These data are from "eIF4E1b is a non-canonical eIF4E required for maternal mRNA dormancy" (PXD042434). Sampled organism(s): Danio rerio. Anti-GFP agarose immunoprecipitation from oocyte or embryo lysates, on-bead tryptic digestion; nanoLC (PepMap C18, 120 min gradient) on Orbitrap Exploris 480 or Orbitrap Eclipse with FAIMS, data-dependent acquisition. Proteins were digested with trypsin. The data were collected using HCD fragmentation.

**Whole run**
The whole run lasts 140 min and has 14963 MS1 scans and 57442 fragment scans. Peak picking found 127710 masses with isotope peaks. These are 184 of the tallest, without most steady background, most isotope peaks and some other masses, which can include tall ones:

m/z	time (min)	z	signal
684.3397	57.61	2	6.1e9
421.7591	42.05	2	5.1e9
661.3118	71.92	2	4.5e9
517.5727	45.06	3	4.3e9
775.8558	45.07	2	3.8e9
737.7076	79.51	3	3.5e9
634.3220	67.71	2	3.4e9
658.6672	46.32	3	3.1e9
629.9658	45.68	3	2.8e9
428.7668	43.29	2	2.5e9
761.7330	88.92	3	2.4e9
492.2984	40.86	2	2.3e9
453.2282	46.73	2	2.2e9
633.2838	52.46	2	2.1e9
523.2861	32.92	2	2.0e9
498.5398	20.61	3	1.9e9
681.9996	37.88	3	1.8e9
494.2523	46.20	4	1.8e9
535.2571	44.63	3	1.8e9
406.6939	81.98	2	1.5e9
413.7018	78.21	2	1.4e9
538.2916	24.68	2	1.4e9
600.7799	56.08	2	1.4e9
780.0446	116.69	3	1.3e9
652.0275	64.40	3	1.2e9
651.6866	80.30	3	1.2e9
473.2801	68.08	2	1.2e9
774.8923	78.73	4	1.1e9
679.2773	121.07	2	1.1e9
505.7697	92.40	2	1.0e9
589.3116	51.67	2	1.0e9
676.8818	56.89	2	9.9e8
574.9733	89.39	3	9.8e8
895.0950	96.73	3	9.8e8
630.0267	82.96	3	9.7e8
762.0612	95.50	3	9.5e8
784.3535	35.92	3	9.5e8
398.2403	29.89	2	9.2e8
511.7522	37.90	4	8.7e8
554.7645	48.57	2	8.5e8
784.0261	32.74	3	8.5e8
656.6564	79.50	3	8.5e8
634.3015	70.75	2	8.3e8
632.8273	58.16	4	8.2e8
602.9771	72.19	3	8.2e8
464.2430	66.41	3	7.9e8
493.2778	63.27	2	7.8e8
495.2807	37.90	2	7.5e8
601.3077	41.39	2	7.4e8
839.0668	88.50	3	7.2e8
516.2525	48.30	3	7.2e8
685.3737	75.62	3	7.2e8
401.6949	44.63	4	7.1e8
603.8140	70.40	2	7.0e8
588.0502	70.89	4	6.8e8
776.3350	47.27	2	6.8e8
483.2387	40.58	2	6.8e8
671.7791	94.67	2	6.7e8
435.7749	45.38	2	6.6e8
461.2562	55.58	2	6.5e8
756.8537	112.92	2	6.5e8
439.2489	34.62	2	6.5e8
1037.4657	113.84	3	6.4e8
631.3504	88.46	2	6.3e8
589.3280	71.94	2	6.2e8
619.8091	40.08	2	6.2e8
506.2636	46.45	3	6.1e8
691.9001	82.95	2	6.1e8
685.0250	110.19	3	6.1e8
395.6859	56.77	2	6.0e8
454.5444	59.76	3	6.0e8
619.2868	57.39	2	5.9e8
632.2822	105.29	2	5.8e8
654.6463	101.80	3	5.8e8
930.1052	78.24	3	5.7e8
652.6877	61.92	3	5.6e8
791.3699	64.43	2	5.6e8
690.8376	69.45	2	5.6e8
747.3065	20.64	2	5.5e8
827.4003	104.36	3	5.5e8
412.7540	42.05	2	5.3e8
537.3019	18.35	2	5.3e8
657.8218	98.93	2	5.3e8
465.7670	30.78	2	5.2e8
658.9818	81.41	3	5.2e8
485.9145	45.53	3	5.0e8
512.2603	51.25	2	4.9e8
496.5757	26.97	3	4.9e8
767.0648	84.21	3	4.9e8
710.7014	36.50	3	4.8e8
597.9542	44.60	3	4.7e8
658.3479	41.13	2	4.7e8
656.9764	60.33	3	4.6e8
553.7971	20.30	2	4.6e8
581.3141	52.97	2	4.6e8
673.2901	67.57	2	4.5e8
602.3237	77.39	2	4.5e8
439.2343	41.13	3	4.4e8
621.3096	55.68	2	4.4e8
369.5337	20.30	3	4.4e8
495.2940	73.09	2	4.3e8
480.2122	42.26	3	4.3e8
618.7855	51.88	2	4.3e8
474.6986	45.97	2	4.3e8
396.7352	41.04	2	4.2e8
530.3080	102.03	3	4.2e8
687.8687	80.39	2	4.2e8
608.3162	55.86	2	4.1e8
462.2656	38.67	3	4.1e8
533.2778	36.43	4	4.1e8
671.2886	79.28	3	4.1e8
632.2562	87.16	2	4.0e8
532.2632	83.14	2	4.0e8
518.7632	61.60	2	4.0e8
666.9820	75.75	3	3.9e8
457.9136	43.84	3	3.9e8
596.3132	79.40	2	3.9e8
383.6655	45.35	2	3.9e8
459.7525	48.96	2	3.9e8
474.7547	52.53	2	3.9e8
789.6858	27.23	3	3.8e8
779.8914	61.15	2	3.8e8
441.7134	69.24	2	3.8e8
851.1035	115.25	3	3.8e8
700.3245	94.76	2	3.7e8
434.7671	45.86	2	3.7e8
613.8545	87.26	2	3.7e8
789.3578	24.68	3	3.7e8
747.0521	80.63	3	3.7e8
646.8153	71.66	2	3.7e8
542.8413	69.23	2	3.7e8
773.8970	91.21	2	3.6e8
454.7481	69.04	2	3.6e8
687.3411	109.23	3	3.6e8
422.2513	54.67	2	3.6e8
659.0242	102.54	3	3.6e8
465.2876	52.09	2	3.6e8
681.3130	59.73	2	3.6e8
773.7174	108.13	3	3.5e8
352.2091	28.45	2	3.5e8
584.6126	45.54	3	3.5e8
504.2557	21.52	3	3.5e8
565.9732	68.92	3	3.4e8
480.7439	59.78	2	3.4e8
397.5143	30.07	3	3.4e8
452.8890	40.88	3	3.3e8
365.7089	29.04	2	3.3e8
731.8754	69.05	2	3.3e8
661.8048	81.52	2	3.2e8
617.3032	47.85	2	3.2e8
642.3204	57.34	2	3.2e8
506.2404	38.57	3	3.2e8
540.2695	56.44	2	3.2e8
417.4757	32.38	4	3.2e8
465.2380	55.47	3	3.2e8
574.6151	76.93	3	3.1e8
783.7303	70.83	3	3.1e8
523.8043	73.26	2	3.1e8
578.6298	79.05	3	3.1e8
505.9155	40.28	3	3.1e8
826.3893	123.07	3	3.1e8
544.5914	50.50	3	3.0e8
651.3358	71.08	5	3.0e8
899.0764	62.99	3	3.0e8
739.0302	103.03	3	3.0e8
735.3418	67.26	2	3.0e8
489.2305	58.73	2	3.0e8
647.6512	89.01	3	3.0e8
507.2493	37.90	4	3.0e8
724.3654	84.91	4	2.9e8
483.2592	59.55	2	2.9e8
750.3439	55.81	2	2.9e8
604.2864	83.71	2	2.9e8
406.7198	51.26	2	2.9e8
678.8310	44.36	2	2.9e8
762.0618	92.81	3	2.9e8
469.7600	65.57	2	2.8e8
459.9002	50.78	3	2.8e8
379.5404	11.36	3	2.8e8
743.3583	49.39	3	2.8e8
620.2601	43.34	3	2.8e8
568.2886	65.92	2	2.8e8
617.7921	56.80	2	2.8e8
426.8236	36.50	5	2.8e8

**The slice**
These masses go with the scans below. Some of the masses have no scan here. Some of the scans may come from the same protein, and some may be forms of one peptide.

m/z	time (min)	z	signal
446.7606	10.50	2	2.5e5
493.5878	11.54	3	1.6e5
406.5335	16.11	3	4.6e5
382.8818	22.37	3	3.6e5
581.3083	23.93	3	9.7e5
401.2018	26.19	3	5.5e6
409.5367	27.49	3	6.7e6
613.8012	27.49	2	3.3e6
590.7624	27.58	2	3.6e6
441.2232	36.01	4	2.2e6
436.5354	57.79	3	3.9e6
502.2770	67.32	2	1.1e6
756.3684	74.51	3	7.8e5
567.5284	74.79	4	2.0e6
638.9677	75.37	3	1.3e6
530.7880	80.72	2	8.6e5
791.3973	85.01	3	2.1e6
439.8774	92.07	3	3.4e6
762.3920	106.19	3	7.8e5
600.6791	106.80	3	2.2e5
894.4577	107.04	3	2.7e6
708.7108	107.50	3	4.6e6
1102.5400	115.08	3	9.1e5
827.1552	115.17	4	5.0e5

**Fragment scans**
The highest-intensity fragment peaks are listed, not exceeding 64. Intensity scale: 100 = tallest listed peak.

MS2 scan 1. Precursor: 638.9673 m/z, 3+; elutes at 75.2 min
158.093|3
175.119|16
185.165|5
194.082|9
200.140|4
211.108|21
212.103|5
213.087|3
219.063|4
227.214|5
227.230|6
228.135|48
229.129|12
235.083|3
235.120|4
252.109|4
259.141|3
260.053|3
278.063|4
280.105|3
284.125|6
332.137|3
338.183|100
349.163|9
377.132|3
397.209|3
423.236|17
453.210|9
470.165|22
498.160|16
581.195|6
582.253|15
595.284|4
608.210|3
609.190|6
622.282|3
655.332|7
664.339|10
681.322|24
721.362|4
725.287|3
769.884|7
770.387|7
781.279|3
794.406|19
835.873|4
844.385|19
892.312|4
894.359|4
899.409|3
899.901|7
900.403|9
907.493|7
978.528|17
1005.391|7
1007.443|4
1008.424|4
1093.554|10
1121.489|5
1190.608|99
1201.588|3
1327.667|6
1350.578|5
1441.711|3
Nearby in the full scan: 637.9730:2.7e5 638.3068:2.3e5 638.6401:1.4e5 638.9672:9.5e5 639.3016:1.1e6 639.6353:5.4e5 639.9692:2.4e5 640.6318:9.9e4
Best hit: VQC[+45.9877]PNHPDALLVEDYR [90%]
Source protein: Transcription initiation factor IIB (gtf2b, Q7SX98)
Peaks accounted for: 338.183 is y2, 1190.608 is y10, 228.135 is b2, 681.322 is y5, 211.108 is b2-NH3, 794.406 is y6, 844.385 is y14 2+, 978.528 is y8, 498.160 is internal-C[+45.9877]PNH, 175.119 is y1, 582.253 is y4, 664.339 is y11 2+, 1093.554 is y9, 453.210 is y3, 900.403 is y15-NH3 2+ isotope, 349.163 is internal-PNH, 770.387 is y13 2+ isotope, 655.332 is y11-H2O 2+, 907.493 is y7, 899.901 is y15-NH3 2+, 769.884 is y13 2+, 284.125 is internal-PDA, 1327.667 is y11, 1121.489 is b10, 212.103 is internal-PN, 835.873 is y14-NH3 2+, 200.140 is a2, 235.120 is internal-HP, 278.063 is internal-QC[+45.9877], 252.109 is internal-NH, 721.362 is y12 2+, 397.209 is internal-PDAL, 1441.711 is y12, 377.132 is b3, 213.087 is internal-PD, 899.409 is y15-H2O 2+, 725.287 is b6, 158.093 is y1-NH3

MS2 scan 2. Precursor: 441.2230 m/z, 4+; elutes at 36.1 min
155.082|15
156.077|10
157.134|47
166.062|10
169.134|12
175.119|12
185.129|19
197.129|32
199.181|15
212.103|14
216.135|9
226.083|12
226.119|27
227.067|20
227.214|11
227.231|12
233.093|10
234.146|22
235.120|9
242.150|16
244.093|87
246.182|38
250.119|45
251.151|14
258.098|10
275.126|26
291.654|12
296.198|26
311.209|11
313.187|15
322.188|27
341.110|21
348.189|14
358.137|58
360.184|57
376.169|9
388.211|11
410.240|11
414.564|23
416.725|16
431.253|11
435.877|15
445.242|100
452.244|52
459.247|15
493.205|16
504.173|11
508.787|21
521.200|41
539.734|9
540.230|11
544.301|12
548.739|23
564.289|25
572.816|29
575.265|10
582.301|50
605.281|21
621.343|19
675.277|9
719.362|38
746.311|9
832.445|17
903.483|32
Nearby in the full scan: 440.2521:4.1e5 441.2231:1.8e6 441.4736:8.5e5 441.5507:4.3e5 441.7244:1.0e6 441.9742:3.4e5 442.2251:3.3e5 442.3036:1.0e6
Best hit: no reliable match

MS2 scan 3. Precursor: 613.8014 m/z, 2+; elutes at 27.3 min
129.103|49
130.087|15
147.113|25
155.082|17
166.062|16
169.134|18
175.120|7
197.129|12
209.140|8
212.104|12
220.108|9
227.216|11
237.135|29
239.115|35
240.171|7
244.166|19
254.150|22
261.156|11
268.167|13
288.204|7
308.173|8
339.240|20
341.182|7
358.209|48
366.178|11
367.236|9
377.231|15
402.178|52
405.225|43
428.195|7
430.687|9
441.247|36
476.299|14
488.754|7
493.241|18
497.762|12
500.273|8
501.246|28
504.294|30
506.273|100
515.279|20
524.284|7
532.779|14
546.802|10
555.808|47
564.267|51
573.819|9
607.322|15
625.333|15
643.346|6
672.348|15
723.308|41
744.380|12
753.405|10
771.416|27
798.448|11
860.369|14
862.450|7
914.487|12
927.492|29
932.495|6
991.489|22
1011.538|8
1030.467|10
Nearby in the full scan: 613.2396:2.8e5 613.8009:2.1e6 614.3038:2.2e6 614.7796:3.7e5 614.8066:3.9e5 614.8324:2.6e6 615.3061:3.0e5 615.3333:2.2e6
Best hit: VPGIHPST[Phospho]PNK [85%]; else VPGIHPS[Phospho]TPNK [10%]
Same sequence; the site is what is uncertain.
Source protein: Stem-loop-binding protein 2 (slbp2, A1L2F4)
Peaks accounted for (top candidate): 564.267 is y10 2+, 129.103 is y1-H2O, 358.209 is y3, 405.225 is internal-PGIH, 723.308 is y6, 441.247 is y4-H3PO4, 504.294 is b5, 771.416 is b8-H3PO4, 147.113 is y1, 254.150 is b3, 339.240 is a4, 515.279 is y10-H3PO4 2+, 169.134 is a2, 130.087 is y1-NH3, 625.333 is y6-H3PO4, 476.299 is a5, 860.369 is y7, 268.167 is internal-PGI, 197.129 is b2, 261.156 is y2, 1030.467 is y9, 367.236 is b4, 430.687 is y7 2+, 308.173 is internal-GIH, 341.182 is y3-NH3, 932.495 is y9-H3PO4

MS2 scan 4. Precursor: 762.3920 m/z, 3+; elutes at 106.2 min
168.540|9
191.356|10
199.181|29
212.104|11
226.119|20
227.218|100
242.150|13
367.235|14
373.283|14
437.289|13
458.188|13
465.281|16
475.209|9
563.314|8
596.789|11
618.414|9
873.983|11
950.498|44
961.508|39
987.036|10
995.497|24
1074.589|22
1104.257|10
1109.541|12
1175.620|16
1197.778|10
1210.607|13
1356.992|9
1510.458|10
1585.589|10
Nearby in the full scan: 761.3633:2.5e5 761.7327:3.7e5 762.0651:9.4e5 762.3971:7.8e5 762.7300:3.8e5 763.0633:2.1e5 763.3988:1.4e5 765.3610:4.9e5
Best hit: unassigned

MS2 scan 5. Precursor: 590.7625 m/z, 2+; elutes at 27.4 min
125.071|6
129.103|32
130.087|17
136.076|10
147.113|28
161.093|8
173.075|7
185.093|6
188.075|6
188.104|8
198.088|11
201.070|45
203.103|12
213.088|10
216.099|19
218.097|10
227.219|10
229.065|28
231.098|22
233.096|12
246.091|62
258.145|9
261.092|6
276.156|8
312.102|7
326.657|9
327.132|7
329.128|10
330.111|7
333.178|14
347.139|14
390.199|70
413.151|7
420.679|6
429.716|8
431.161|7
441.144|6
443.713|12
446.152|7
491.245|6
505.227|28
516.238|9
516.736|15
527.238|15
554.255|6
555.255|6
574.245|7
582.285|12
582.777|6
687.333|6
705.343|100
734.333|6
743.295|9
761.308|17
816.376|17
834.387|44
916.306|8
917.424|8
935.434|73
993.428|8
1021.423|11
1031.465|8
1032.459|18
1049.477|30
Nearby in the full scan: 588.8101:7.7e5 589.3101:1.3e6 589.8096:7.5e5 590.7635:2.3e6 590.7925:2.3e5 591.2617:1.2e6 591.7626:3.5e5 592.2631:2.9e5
Best hit: MNTELSDGGEK [99%]
Source protein: Stem-loop-binding protein 2 (slbp2, A1L2F4)
Peaks accounted for: 705.343 is y7, 935.434 is y9, 390.199 is y4, 246.091 is b2, 834.387 is y8, 129.103 is y1-H2O, 1049.477 is y10, 229.065 is b2-NH3, 505.227 is y5, 147.113 is y1, 231.098 is internal-TE, 216.099 is internal-NT, 1032.459 is y10-NH3, 130.087 is y1-NH3, 816.376 is y8-H2O, 347.139 is b3, 333.178 is y3, 203.103 is internal-TE-CO, 198.088 is internal-NT-H2O, 213.088 is internal-TE-H2O, 218.097 is a2, 329.128 is b3-H2O, 258.145 is y2-H2O, 516.238 is y10-H2O 2+, 917.424 is y9-H2O, 188.104 is internal-NT-CO, 276.156 is y2, 1031.465 is y10-H2O, 574.245 is y6-H2O, 330.111 is b3-NH3, 687.333 is y7-H2O

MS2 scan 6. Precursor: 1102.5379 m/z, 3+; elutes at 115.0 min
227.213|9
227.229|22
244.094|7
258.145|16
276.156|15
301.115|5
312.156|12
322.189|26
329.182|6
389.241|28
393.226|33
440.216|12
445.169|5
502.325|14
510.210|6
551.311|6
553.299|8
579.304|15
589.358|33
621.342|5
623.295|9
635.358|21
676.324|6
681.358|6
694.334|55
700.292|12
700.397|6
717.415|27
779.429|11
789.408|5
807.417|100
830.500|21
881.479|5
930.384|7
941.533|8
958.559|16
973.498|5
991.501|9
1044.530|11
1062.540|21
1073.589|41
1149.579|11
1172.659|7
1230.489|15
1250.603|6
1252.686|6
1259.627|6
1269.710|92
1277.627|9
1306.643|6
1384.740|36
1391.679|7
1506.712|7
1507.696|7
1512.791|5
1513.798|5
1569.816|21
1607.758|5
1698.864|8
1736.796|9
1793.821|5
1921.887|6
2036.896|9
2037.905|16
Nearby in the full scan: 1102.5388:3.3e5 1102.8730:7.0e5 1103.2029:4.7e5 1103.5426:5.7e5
Best hit: ALHAWDLPSASQNDTEGQDPVDQLQSLLEK [99%]
Source protein: Stem-loop-binding protein 2 (slbp2, A1L2F4)
Peaks accounted for: 807.417 is b7, 1269.710 is y11, 694.334 is b6, 1073.589 is y9, 1384.740 is y12, 589.358 is y5, 393.226 is b4, 389.241 is y3, 717.415 is y6, 322.189 is b3, 830.500 is y7, 1569.816 is y14, 1062.540 is b10, 635.358 is y11 2+, 958.559 is y8, 258.145 is y2-H2O, 2037.905 is b19 isotope, 276.156 is y2, 579.304 is b5, 502.325 is y4, 312.156 is internal-DPV, 440.216 is internal-QDPV, 1149.579 is b11, 1044.530 is b10-H2O, 991.501 is b9, 2036.896 is b19, 1277.627 is b12, 1736.796 is b16, 553.299 is internal-PVDQL, 1698.864 is y15, 941.533 is y8-NH3, 244.094 is internal-QD, 1506.712 is b14, 1391.679 is b13, 1172.659 is y10, 1259.627 is b12-H2O, 551.311 is a5, 510.210 is internal-HAWD, 700.397 is y6-NH3, 676.324 is b6-H2O, 681.358 is internal-PVDQLQ, 1306.643 is y24 2+, 329.182 is internal-LQS, 1921.887 is b18, 1252.686 is y11-NH3, 789.408 is b7-H2O, 445.169 is internal-SQND, 973.498 is b9-H2O, 301.115 is internal-GQD, 1513.798 is y13 isotope, 1793.821 is b17, 1607.758 is b15, 1512.791 is y13

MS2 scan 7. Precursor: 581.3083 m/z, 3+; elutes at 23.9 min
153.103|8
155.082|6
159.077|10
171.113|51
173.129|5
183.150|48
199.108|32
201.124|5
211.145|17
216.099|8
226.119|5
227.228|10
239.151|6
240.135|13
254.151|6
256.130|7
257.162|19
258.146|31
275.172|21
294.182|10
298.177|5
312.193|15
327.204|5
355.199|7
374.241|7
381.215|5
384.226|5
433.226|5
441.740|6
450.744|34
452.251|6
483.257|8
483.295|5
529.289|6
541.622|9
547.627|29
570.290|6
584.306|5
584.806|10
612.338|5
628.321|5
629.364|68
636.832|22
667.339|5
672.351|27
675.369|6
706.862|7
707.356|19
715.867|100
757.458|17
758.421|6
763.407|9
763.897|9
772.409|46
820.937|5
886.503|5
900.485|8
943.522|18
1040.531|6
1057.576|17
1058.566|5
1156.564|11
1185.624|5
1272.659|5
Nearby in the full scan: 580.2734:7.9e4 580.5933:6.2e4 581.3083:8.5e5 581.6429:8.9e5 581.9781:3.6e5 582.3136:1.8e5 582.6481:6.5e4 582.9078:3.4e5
Best hit: TPLSASQNGEKPSAVQK [99%]
Source protein: Stem-loop-binding protein 2 (slbp2, A1L2F4)
Peaks accounted for: 715.867 is y14 2+, 629.364 is y6, 171.113 is a2, 183.150 is internal-PL-CO, 772.409 is y15 2+, 199.108 is b2, 258.146 is y2-NH3, 547.627 is y16 3+, 672.351 is y13 2+, 636.832 is y12 2+, 275.172 is y2, 257.162 is y2-H2O, 707.356 is y14-NH3 2+, 943.522 is y9, 757.458 is y7, 1057.576 is y10, 211.145 is internal-PL, 312.193 is b3, 294.182 is b3-H2O, 584.806 is y11-NH3 2+, 159.077 is internal-SA, 763.407 is y15-H2O 2+, 763.897 is y15-NH3 2+, 483.257 is internal-PSAVQ, 216.099 is internal-SQ, 256.130 is internal-PSA, 355.199 is internal-EKP, 374.241 is y3, 706.862 is y14-H2O 2+, 452.251 is b5-H2O, 1040.531 is y10-NH3, 529.289 is y10 2+, 820.937 is y16 2+, 886.503 is y8, 298.177 is internal-PLS, 381.215 is b4-H2O, 173.129 is internal-LS-CO, 612.338 is y6-NH3, 628.321 is y12-NH3 2+, 1272.659 is y12, 384.226 is internal-KPSA, 584.306 is y11-H2O 2+, 201.124 is internal-LS, 667.339 is b7-H2O, 1185.624 is y11

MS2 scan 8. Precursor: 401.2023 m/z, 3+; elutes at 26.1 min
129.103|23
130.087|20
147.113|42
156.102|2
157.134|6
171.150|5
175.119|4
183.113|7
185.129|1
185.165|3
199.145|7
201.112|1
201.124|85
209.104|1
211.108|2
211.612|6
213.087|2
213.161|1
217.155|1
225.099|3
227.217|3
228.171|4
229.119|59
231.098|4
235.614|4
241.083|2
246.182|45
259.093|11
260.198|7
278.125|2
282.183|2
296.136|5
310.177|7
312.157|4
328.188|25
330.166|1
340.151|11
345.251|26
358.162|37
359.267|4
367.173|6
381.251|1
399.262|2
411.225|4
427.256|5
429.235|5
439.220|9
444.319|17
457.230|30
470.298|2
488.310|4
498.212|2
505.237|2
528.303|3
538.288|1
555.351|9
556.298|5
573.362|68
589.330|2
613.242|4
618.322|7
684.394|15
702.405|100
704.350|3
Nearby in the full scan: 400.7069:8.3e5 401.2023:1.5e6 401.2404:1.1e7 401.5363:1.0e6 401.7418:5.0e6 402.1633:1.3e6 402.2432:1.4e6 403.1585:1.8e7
Best hit: ASHAMDTEVIK [90%]
Source protein: AP-2 complex subunit alpha (ap2a1, A0AB32TP30)
Peaks accounted for: 147.113 is y1, 129.103 is y1-H2O, 130.087 is y1-NH3, 260.198 is y2, 367.173 is b4, 296.136 is b3, 613.242 is b6, 359.267 is y3, 488.310 is y4, 470.298 is y4-H2O, 498.212 is b5, 278.125 is b3-H2O
Another precursor seems to contribute: VEEVVVK (2+, m/z 401.24): 229.119 is b2, 246.182 is y2, 345.251 is y3, 358.162 is b3, 444.319 is y4, 457.230 is b4, 556.298 is b5, 573.362 is y5, 702.405 is y6

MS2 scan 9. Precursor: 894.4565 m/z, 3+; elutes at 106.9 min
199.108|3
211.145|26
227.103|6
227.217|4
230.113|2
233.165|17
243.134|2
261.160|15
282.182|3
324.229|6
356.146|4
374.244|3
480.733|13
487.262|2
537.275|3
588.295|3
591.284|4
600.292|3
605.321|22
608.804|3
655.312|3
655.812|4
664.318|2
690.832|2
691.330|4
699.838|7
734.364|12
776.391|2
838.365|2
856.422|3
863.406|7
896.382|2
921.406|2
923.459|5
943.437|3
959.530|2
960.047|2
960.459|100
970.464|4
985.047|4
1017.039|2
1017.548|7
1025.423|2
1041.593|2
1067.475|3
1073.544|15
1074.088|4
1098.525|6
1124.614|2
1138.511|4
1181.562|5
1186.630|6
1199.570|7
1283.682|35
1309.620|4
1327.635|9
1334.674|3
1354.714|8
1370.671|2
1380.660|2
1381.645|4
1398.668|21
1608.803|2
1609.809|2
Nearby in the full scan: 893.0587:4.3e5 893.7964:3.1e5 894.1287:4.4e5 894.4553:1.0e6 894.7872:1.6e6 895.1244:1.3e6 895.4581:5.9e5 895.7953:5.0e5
Best hit: FLLETDHNQTQAPLLPEEPFWR [99%]
Source protein: Stem-loop-binding protein 2 (slbp2, A1L2F4)
Peaks accounted for: 960.459 is y7, 1283.682 is y10, 211.145 is internal-PL, 605.321 is y4, 1398.668 is b12, 233.165 is a2, 261.160 is b2, 1073.544 is y8, 480.733 is y7 2+, 734.364 is y5, 1327.635 is b11, 1354.714 is y11, 863.406 is y6, 1199.570 is b10, 699.838 is b12 2+, 1098.525 is b9, 324.229 is internal-PLL, 1186.630 is y9, 227.103 is internal-PE, 1181.562 is b10-H2O, 356.146 is internal-PEE, 970.464 is b8, 591.284 is b10-H2O 2+, 1381.645 is b12-NH3, 655.812 is b11-NH3 2+, 1309.620 is b11-H2O, 691.330 is b12-NH3 2+, 199.108 is internal-PE-CO, 943.437 is y7-NH3, 588.295 is y4-NH3, 600.292 is b10 2+, 856.422 is b7, 282.182 is internal-APL, 537.275 is y8 2+, 374.244 is b3, 655.312 is b11-H2O 2+, 690.832 is b12-H2O 2+, 664.318 is b11 2+, 1370.671 is a12, 1609.809 is b14 isotope, 243.134 is internal-LE, 1380.660 is b12-H2O, 230.113 is internal-QT, 1608.803 is b14

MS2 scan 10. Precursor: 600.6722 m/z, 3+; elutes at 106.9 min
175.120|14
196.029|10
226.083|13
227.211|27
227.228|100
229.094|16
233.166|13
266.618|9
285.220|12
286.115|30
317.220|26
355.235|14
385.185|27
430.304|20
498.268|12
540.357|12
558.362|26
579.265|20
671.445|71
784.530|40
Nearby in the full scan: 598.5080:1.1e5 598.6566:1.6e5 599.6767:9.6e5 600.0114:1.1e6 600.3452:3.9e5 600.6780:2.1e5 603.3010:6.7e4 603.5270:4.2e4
Best hit: NNGVLFENQLLQIGIK [99%]
Source protein: AP-2 complex subunit alpha (ap2a1, A0AB32TP30)
Peaks accounted for: 671.445 is y6, 784.530 is y7, 286.115 is b3, 385.185 is b4, 317.220 is y3, 558.362 is y5, 430.304 is y4, 229.094 is b2, 355.235 is internal-QLL, 498.268 is b5

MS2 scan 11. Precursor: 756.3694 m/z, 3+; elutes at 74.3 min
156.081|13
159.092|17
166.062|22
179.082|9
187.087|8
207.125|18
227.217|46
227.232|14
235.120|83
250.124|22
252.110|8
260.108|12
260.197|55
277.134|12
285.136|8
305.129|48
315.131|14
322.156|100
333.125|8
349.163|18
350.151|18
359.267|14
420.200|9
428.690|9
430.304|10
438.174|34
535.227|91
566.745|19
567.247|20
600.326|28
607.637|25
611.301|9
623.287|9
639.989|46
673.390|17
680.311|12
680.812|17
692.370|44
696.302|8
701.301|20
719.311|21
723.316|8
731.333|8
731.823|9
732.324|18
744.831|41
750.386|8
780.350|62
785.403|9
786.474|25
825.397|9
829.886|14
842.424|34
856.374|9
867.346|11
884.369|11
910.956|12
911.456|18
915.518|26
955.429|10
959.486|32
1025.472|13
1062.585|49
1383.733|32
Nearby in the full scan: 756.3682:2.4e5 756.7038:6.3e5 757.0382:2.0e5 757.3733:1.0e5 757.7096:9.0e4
Best hit: WYPHNADPSHFEINEAVLK [99%]
Source protein: Stem-loop-binding protein 2 (slbp2, A1L2F4)
Peaks accounted for: 322.156 is a2, 535.227 is internal-PHNAD, 260.197 is y2, 1062.585 is y9, 639.989 is y17 3+, 692.370 is y12 2+, 438.174 is internal-HNAD, 842.424 is y15 2+, 1383.733 is y12, 959.486 is y17 2+, 600.326 is y10 2+, 915.518 is y8, 607.637 is y16 3+, 786.474 is y7, 911.456 is y16 2+ isotope, 349.163 is internal-PHN, 350.151 is b2, 159.092 is immonium W, 673.390 is y6, 359.267 is y3, 315.131 is internal-NEA, 910.956 is y16 2+, 884.369 is b7, 867.346 is b7-NH3, 430.304 is y4, 856.374 is a7, 420.200 is internal-PHNA, 785.403 is y14 2+

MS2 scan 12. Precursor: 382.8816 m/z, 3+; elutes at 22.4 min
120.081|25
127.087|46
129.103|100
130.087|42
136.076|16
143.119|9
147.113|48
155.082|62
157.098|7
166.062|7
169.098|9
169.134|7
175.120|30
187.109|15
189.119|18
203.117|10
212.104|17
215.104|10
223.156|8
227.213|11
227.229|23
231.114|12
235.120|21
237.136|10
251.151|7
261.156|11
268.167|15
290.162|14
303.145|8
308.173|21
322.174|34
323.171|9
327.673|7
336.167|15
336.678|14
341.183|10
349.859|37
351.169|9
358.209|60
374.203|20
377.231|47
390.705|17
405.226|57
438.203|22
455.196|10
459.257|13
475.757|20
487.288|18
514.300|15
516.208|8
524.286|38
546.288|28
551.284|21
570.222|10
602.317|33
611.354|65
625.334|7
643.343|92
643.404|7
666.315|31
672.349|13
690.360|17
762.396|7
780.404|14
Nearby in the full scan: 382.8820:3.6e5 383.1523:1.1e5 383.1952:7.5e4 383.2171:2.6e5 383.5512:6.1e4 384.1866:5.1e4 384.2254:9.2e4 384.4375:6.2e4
Relative to scan 3, the neutral mass is about 79.97 Da lighter. Shared peaks include that scan's y1, y2 and y3. Shifted by that mass, divided by the ion's charge: that scan's y6 to 643.343, y7 to 780.404, y7 2+ to 390.705, y10 2+ to 524.286.
Best hit: VPGIHPSTPNK [99%]
Source protein: Stem-loop-binding protein 2 (slbp2, A1L2F4)
Peaks accounted for: 129.103 is y1-H2O, 643.343 is y6, 358.209 is y3, 405.226 is internal-PGIH, 147.113 is y1, 130.087 is y1-NH3, 524.286 is y10 2+, 349.859 is y10 3+, 322.174 is y6 2+, 546.288 is y5, 308.173 is internal-GIH, 475.757 is y9 2+, 390.705 is y7 2+, 268.167 is internal-PGI, 780.404 is y7, 459.257 is y4, 261.156 is y2, 341.183 is y3-NH3, 169.134 is a2, 625.334 is y6-H2O, 762.396 is y7-H2O

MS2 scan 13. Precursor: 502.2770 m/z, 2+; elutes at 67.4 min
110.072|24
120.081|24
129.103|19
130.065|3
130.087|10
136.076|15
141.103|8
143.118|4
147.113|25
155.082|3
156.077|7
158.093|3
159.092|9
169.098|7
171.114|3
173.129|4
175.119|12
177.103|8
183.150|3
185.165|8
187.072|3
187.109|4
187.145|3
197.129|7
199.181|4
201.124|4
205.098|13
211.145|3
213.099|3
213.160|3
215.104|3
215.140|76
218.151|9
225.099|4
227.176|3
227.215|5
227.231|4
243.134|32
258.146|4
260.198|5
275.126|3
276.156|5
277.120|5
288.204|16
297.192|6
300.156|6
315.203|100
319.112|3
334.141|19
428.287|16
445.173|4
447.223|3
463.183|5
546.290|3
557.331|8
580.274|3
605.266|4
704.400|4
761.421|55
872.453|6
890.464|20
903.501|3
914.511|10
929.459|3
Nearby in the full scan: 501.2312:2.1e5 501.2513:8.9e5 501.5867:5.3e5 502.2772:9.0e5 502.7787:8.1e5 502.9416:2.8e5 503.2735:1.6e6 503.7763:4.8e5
Best hit: LEGFELPAK [99%]
Source protein: EH domain-containing protein 1a isoform X1 (ehd1a, A0AC58H618)
Peaks accounted for: 315.203 is y3, 215.140 is a2, 761.421 is y7, 243.134 is b2, 147.113 is y1, 120.081 is immonium F, 890.464 is y8, 334.141 is internal-EGF, 129.103 is y1-H2O, 428.287 is y4, 205.098 is internal-GF, 130.087 is y1-NH3, 218.151 is y2, 141.103 is internal-PA-CO, 557.331 is y5, 177.103 is internal-GF-CO, 169.098 is internal-PA, 300.156 is b3, 297.192 is y3-H2O, 872.453 is y8-H2O, 463.183 is internal-EGFE, 277.120 is internal-FE, 201.124 is y2-NH3, 704.400 is y6, 183.150 is internal-LP-CO, 187.072 is internal-EG, 447.223 is b4, 211.145 is internal-LP

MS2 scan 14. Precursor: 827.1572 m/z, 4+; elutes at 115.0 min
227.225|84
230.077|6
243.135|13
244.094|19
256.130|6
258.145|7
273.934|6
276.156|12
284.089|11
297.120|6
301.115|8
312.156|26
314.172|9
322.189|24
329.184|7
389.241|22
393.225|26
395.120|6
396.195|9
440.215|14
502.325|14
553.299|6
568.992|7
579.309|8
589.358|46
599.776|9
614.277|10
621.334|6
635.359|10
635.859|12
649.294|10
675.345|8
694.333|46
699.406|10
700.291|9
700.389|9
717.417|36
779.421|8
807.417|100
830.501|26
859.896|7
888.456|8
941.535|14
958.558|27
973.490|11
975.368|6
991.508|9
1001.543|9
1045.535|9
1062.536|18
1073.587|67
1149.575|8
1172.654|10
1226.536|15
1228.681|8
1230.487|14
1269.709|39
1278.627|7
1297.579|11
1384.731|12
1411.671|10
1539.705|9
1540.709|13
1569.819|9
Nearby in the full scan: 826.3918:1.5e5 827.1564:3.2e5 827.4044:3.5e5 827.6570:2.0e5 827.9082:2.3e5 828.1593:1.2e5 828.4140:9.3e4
The same neutral mass as scan 6, in a different charge state and at about the same time. The peaks in common include that scan's y7, y8, y9, y10, y11, y11 2+, y12 and y14.
Best hit: ALHAWDLPSASQNDTEGQDPVDQLQSLLEK [99%]
Source protein: Stem-loop-binding protein 2 (slbp2, A1L2F4)
Peaks accounted for: 807.417 is b7, 1073.587 is y9, 589.358 is y5, 694.333 is b6, 1269.709 is y11, 717.417 is y6, 958.558 is y8, 312.156 is internal-DPV, 830.501 is y7, 393.225 is b4, 322.189 is b3, 389.241 is y3, 244.094 is internal-QD, 1062.536 is b10, 941.535 is y8-NH3, 502.325 is y4, 440.215 is internal-QDPV, 243.135 is internal-LE, 1384.731 is y12, 635.859 is y11 2+ isotope, 276.156 is y2, 973.490 is b9-H2O, 635.359 is y11 2+, 1172.654 is y10, 699.406 is y6-H2O, 991.508 is b9, 700.389 is y6-NH3, 1569.819 is y14, 779.421 is a7, 301.115 is internal-GQD, 579.309 is b5, 1149.575 is b11, 258.145 is y2-H2O, 859.896 is b16-H2O 2+, 329.184 is internal-LQS, 553.299 is internal-PVDQL, 230.077 is internal-ND, 256.130 is internal-PSA

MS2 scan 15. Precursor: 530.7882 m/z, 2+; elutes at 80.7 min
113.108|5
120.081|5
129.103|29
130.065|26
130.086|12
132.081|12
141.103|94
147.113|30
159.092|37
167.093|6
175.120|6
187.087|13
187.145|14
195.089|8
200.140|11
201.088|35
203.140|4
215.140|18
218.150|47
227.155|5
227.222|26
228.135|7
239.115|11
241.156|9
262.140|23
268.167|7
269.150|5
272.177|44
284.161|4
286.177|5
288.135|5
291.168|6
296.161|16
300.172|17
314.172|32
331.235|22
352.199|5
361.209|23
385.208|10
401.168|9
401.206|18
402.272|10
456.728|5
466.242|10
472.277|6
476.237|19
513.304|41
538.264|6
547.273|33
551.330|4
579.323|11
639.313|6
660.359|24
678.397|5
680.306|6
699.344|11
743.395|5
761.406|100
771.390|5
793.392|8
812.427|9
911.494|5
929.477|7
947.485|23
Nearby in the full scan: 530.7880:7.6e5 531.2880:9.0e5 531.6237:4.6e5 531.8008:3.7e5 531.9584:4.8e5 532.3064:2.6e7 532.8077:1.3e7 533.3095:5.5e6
Best hit: IWTLADVDK [99%]
Source protein: EH domain-containing protein 1a isoform X1 (ehd1a, A0AC58H618)
Peaks accounted for: 761.406 is y7, 272.177 is a2, 159.092 is immonium W, 547.273 is y5, 147.113 is y1, 129.103 is y1-H2O, 660.359 is y6, 947.485 is y8, 262.140 is y2, 361.209 is y3, 476.237 is y4, 401.206 is internal-TLAD, 300.172 is b2, 130.086 is y1-NH3, 401.168 is internal-ADVD, 929.477 is y8-H2O, 268.167 is internal-TLA-H2O, 286.177 is internal-TLA, 743.395 is y7-H2O

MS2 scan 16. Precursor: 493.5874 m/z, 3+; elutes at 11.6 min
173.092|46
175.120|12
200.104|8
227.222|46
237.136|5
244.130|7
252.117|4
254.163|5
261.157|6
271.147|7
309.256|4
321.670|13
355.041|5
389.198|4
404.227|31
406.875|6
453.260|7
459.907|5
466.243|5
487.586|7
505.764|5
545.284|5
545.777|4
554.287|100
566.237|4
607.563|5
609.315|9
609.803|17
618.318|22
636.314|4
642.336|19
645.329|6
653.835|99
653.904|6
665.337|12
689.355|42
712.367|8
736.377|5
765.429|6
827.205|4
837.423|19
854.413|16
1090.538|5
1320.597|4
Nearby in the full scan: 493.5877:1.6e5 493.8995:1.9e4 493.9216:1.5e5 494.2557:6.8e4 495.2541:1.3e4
Best hit: TAAQPRPDTHGATR [99%]
Source protein: Coiled-coil domain-containing protein 22 (ccdc22, Q4V909)
Peaks accounted for: 554.287 is y10 2+, 653.835 is y12 2+, 173.092 is b2, 689.355 is y13 2+, 404.227 is y4, 618.318 is y11 2+, 837.423 is b8, 642.336 is y6, 609.803 is y11-NH3 2+, 854.413 is y8, 321.670 is y6 2+, 175.120 is y1, 609.315 is y11-H2O 2+, 200.104 is internal-AQ, 453.260 is internal-AQPR, 487.586 is prec-H2O 3+, 244.130 is b3, 271.147 is y5 2+, 645.329 is y12-NH3 2+, 1090.538 is y10-NH3, 254.163 is internal-PR, 545.284 is y10-H2O 2+, 459.907 is y13 3+, 466.243 is internal-PRPD, 505.764 is y9 2+, 545.777 is y10-NH3 2+

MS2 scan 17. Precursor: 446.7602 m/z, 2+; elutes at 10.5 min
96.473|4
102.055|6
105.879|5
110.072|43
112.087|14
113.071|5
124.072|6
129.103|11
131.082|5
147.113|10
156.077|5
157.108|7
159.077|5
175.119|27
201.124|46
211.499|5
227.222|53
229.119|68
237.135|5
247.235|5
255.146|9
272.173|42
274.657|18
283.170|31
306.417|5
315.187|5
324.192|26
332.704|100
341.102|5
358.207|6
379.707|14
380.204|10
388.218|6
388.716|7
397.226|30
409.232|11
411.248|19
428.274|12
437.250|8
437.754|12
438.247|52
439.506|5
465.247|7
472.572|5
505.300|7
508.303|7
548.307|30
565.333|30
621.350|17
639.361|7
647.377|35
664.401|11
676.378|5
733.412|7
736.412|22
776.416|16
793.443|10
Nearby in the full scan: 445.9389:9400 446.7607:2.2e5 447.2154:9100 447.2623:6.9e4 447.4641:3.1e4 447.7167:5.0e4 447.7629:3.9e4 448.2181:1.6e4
Best hit: LDRVHPR [75%]; else anything else [25%]
Source protein: EIF-2-alpha kinase GCN2 isoform X1 (eif2ak4, A0AC58HPY6), if the peptide is right
Peaks accounted for: 332.704 is y5 2+, 229.119 is b2, 438.247 is prec-NH3 2+, 201.124 is a2, 110.072 is immonium H, 272.173 is y2, 647.377 is y5-NH3, 175.119 is y1, 324.192 is y5-NH3 2+, 621.350 is b5, 112.087 is immonium R-NH3, 437.754 is prec-H2O 2+, 664.401 is y5, 409.232 is y3, 255.146 is y2-NH3, 508.303 is y4, 157.108 is y1-H2O, 237.135 is internal-VH

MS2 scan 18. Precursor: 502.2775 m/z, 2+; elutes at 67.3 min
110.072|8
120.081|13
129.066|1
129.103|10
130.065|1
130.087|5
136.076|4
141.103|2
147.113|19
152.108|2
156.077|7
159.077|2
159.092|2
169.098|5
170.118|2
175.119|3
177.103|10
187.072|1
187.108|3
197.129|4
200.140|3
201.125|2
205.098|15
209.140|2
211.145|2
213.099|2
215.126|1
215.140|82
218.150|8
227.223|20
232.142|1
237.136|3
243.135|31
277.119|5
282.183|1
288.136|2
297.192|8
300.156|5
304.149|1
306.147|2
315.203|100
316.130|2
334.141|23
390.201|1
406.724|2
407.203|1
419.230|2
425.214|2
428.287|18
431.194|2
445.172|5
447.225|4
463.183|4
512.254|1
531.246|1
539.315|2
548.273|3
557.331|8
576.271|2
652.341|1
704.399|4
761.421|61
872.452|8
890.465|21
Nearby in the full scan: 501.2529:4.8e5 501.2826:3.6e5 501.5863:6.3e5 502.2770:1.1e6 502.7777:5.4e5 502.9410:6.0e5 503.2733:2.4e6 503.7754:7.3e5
The same precursor as scan 13 and at about the same time. Recurring here: scan 13's y1, y2, y3, y4, y5, y6, y7 and y8.
Best hit: LEGFELPAK [99%]
Source protein: EH domain-containing protein 1a isoform X1 (ehd1a, A0AC58H618)
Peaks accounted for: 315.203 is y3, 215.140 is a2, 761.421 is y7, 243.135 is b2, 334.141 is internal-EGF, 890.465 is y8, 147.113 is y1, 428.287 is y4, 205.098 is internal-GF, 120.081 is immonium F, 129.103 is y1-H2O, 177.103 is internal-GF-CO, 872.452 is y8-H2O, 218.150 is y2, 297.192 is y3-H2O, 557.331 is y5, 300.156 is b3, 277.119 is internal-FE, 130.087 is y1-NH3, 169.098 is internal-PA, 704.399 is y6, 463.183 is internal-EGFE, 447.225 is b4, 200.140 is y2-H2O, 548.273 is a5, 316.130 is internal-EGF-H2O, 419.230 is a4, 141.103 is internal-PA-CO, 539.315 is y5-H2O, 576.271 is b5, 159.077 is internal-EG-CO, 211.145 is internal-LP, 201.125 is y2-NH3, 187.072 is internal-EG, 282.183 is internal-LPA, 390.201 is internal-FEL

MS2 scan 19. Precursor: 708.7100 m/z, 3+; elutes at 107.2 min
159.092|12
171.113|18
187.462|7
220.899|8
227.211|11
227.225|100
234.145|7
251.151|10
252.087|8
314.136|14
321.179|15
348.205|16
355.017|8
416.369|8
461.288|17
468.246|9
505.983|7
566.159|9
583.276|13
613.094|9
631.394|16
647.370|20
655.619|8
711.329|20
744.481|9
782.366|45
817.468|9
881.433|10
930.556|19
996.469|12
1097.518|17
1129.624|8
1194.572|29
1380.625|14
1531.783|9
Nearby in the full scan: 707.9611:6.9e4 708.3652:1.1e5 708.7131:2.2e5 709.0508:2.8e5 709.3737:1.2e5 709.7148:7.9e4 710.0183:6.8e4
Best hit: LGLPLHLWPTDVAQDFSSK [99%]
Source protein: Stem-loop-binding protein 2 (slbp2, A1L2F4)
Peaks accounted for: 782.366 is y7, 1194.572 is y11, 711.329 is y6, 647.370 is internal-PLHLW, 930.556 is b8, 171.113 is b2, 1097.518 is y10, 461.288 is internal-LPLH, 348.205 is internal-PLH, 631.394 is b6, 321.179 is y3, 314.136 is internal-PTD, 1380.625 is y12, 583.276 is y5, 996.469 is y9, 159.092 is immonium W, 251.151 is internal-LH, 881.433 is y8, 744.481 is b7, 468.246 is y4, 234.145 is y2

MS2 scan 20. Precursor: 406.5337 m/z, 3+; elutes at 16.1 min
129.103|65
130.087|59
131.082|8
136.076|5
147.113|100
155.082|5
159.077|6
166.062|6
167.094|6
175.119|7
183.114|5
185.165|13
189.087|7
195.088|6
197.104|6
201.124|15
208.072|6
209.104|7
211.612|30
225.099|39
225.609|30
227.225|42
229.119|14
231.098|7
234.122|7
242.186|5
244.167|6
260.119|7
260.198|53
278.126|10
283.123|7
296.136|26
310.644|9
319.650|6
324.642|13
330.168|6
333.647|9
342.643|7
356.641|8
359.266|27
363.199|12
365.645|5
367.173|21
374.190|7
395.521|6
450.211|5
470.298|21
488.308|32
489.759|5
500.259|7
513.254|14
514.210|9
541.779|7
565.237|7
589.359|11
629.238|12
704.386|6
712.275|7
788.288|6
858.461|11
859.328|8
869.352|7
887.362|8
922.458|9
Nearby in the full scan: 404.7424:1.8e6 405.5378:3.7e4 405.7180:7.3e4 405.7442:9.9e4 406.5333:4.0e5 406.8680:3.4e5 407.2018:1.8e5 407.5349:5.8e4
Against scan 8, the neutral mass is about 15.99 Da heavier. Shared peaks include scan 8's b3, b4, y1, y2, y3 and y4. Moved by the same mass: scan 8's b5 to 514.210, b6 to 629.238.
Best hit: ASHAM[Oxidation]DTEVIK [99%]
Source protein: AP-2 complex subunit alpha (ap2a1, A0AB32TP30)
Peaks accounted for: 147.113 is y1, 129.103 is y1-H2O, 130.087 is y1-NH3, 260.198 is y2, 225.099 is internal-SH, 488.308 is y4, 359.266 is y3, 296.136 is b3, 470.298 is y4-H2O, 367.173 is b4, 201.124 is internal-EV-CO, 229.119 is internal-EV, 629.238 is b6, 858.461 is y8-CH4SO, 589.359 is y5, 278.126 is b3-H2O, 514.210 is b5, 922.458 is y8, 356.641 is b7-H2O 2+, 131.082 is a2, 859.328 is b8, 209.104 is internal-HA, 565.237 is b6-CH4SO, 231.098 is internal-TE, 712.275 is b7-H2O, 197.104 is internal-SH-CO, 330.168 is internal-TEV, 704.386 is y6, 159.077 is b2, 450.211 is b5-CH4SO, 242.186 is y2-H2O, 365.645 is b7 2+

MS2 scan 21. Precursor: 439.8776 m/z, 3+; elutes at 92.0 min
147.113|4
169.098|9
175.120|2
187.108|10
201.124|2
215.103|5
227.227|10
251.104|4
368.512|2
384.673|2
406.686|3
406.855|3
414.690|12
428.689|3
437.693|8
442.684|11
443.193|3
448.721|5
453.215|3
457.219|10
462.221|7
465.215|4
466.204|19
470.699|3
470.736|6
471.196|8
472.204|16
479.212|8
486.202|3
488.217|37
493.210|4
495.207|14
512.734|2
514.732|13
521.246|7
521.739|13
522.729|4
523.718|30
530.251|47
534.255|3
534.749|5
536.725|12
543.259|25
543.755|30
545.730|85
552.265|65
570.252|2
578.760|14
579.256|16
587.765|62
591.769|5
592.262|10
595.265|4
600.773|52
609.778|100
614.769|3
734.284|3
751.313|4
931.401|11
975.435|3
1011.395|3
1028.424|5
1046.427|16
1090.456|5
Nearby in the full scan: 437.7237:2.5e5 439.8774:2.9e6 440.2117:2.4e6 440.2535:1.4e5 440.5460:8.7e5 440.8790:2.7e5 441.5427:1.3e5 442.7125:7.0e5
Best hit: no confident match

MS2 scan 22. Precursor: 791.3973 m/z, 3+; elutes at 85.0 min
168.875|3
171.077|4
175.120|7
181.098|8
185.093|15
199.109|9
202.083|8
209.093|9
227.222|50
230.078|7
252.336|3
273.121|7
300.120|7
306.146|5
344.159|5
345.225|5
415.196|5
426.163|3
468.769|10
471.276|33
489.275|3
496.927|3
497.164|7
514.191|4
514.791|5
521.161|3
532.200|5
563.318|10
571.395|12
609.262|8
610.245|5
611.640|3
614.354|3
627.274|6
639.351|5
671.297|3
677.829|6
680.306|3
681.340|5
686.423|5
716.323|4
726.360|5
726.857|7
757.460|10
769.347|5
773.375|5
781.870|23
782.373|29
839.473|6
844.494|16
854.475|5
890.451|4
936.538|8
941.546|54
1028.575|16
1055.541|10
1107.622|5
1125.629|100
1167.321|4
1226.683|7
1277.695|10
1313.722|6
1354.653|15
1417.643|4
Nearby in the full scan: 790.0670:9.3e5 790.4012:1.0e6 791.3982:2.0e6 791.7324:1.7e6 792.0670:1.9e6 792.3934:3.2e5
Best hit: GGDNSTIAASNASTPSPSADLLGLR [99%]
Source protein: AP-2 complex subunit alpha (ap2a1, A0AB32TP30)
Peaks accounted for: 1125.629 is y11, 941.546 is y9, 471.276 is y9 2+, 1028.575 is y10, 844.494 is y8, 185.093 is internal-PS, 571.395 is y5, 563.318 is y11 2+, 757.460 is y7, 199.109 is internal-TP, 181.098 is internal-TP-H2O, 202.083 is a3, 175.120 is y1, 230.078 is b3, 1226.683 is y12, 273.121 is internal-ASN, 1313.722 is y13, 627.274 is b7-H2O, 344.159 is internal-AASN, 1107.622 is y11-H2O, 686.423 is y6, 769.347 is b9-H2O, 345.225 is y3, 532.200 is b6, 514.791 is y10 2+, 514.191 is b6-H2O, 716.323 is b8

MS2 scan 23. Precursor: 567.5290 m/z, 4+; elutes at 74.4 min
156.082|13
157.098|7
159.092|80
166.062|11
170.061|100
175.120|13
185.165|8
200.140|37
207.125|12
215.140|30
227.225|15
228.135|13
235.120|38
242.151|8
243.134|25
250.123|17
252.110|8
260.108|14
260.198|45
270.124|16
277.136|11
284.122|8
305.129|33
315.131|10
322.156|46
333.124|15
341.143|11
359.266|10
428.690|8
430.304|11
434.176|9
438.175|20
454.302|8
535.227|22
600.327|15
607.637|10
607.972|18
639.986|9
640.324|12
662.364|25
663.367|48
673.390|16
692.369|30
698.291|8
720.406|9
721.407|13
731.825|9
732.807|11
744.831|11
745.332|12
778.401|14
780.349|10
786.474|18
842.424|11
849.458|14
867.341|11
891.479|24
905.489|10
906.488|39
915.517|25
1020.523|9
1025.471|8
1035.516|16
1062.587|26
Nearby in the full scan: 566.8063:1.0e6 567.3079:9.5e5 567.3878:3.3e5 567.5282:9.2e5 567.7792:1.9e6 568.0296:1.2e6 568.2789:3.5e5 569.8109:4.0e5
The same neutral mass as scan 11, in a different charge state and at about the same time. Shared peaks include scan 11's y7, y8, y9, y10 2+, y12 2+, y15 2+, y16 3+ and y17 3+.
Best hit: WYPHNADPSHFEINEAVLK [99%]
Source protein: Stem-loop-binding protein 2 (slbp2, A1L2F4)
Peaks accounted for: 159.092 is immonium W, 322.156 is a2, 260.198 is y2, 692.369 is y12 2+, 1062.587 is y9, 915.517 is y8, 535.227 is internal-PHNAD, 438.175 is internal-HNAD, 786.474 is y7, 607.972 is y16 3+ isotope, 673.390 is y6, 600.327 is y10 2+, 640.324 is y17 3+ isotope, 732.807 is b12-NH3 2+, 867.341 is b7-NH3, 341.143 is b5-NH3 2+, 430.304 is y4, 842.424 is y15 2+, 359.266 is y3, 315.131 is internal-NEA, 607.637 is y16 3+, 434.176 is b7-NH3 2+, 639.986 is y17 3+

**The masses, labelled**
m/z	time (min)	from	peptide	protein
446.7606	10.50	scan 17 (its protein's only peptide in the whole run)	LDRVHPR (uncertain)	eif2ak4, if the peptide is right (rests on one peptide)
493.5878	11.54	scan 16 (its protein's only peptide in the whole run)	TAAQPRPDTHGATR	ccdc22 (rests on one peptide)
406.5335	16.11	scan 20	ASHAM[Oxidation]DTEVIK	ap2a1
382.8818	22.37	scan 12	VPGIHPSTPNK	slbp2
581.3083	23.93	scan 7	TPLSASQNGEKPSAVQK	slbp2
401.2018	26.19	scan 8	ASHAMDTEVIK	ap2a1
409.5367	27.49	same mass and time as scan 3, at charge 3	VPGIHPST[Phospho]PNK (site uncertain)	slbp2
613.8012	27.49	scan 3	VPGIHPST[Phospho]PNK (site uncertain)	slbp2
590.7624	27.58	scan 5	MNTELSDGGEK	slbp2
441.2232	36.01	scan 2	not assigned	-
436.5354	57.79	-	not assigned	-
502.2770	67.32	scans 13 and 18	LEGFELPAK	ehd1a
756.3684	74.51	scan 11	WYPHNADPSHFEINEAVLK	slbp2
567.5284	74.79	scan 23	WYPHNADPSHFEINEAVLK	slbp2
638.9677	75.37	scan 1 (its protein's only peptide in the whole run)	VQC[+45.9877]PNHPDALLVEDYR	gtf2b (rests on one peptide)
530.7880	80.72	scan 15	IWTLADVDK	ehd1a
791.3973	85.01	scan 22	GGDNSTIAASNASTPSPSADLLGLR	ap2a1
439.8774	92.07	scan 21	not assigned	-
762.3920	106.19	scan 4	not assigned	-
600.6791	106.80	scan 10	NNGVLFENQLLQIGIK	ap2a1
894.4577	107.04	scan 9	FLLETDHNQTQAPLLPEEPFWR	slbp2
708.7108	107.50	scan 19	LGLPLHLWPTDVAQDFSSK	slbp2
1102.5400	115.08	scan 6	ALHAWDLPSASQNDTEGQDPVDQLQSLLEK	slbp2
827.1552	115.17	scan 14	ALHAWDLPSASQNDTEGQDPVDQLQSLLEK	slbp2

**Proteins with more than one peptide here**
- Scans 3, 5, 6, 7, 9, 11, 12, 14, 19 and 23: 7 peptides of Stem-loop-binding protein 2 (slbp2, A1L2F4). These scans cover residues 17-35, 64-80, 118-136, 164-174, 193-233 and 303-324 of its 326 residues.
- Scans 8, 10, 20 and 22: 3 peptides of AP-2 complex subunit alpha (ap2a1, A0AB32TP30). These scans cover residues 648-672, 754-769 and 898-908 of its 980 residues.
- Scans 13, 15 and 18: 2 peptides of EH domain-containing protein 1a isoform X1 (ehd1a, A0AC58H618). These scans cover residues 482-490 and 510-518 of its 533 residues.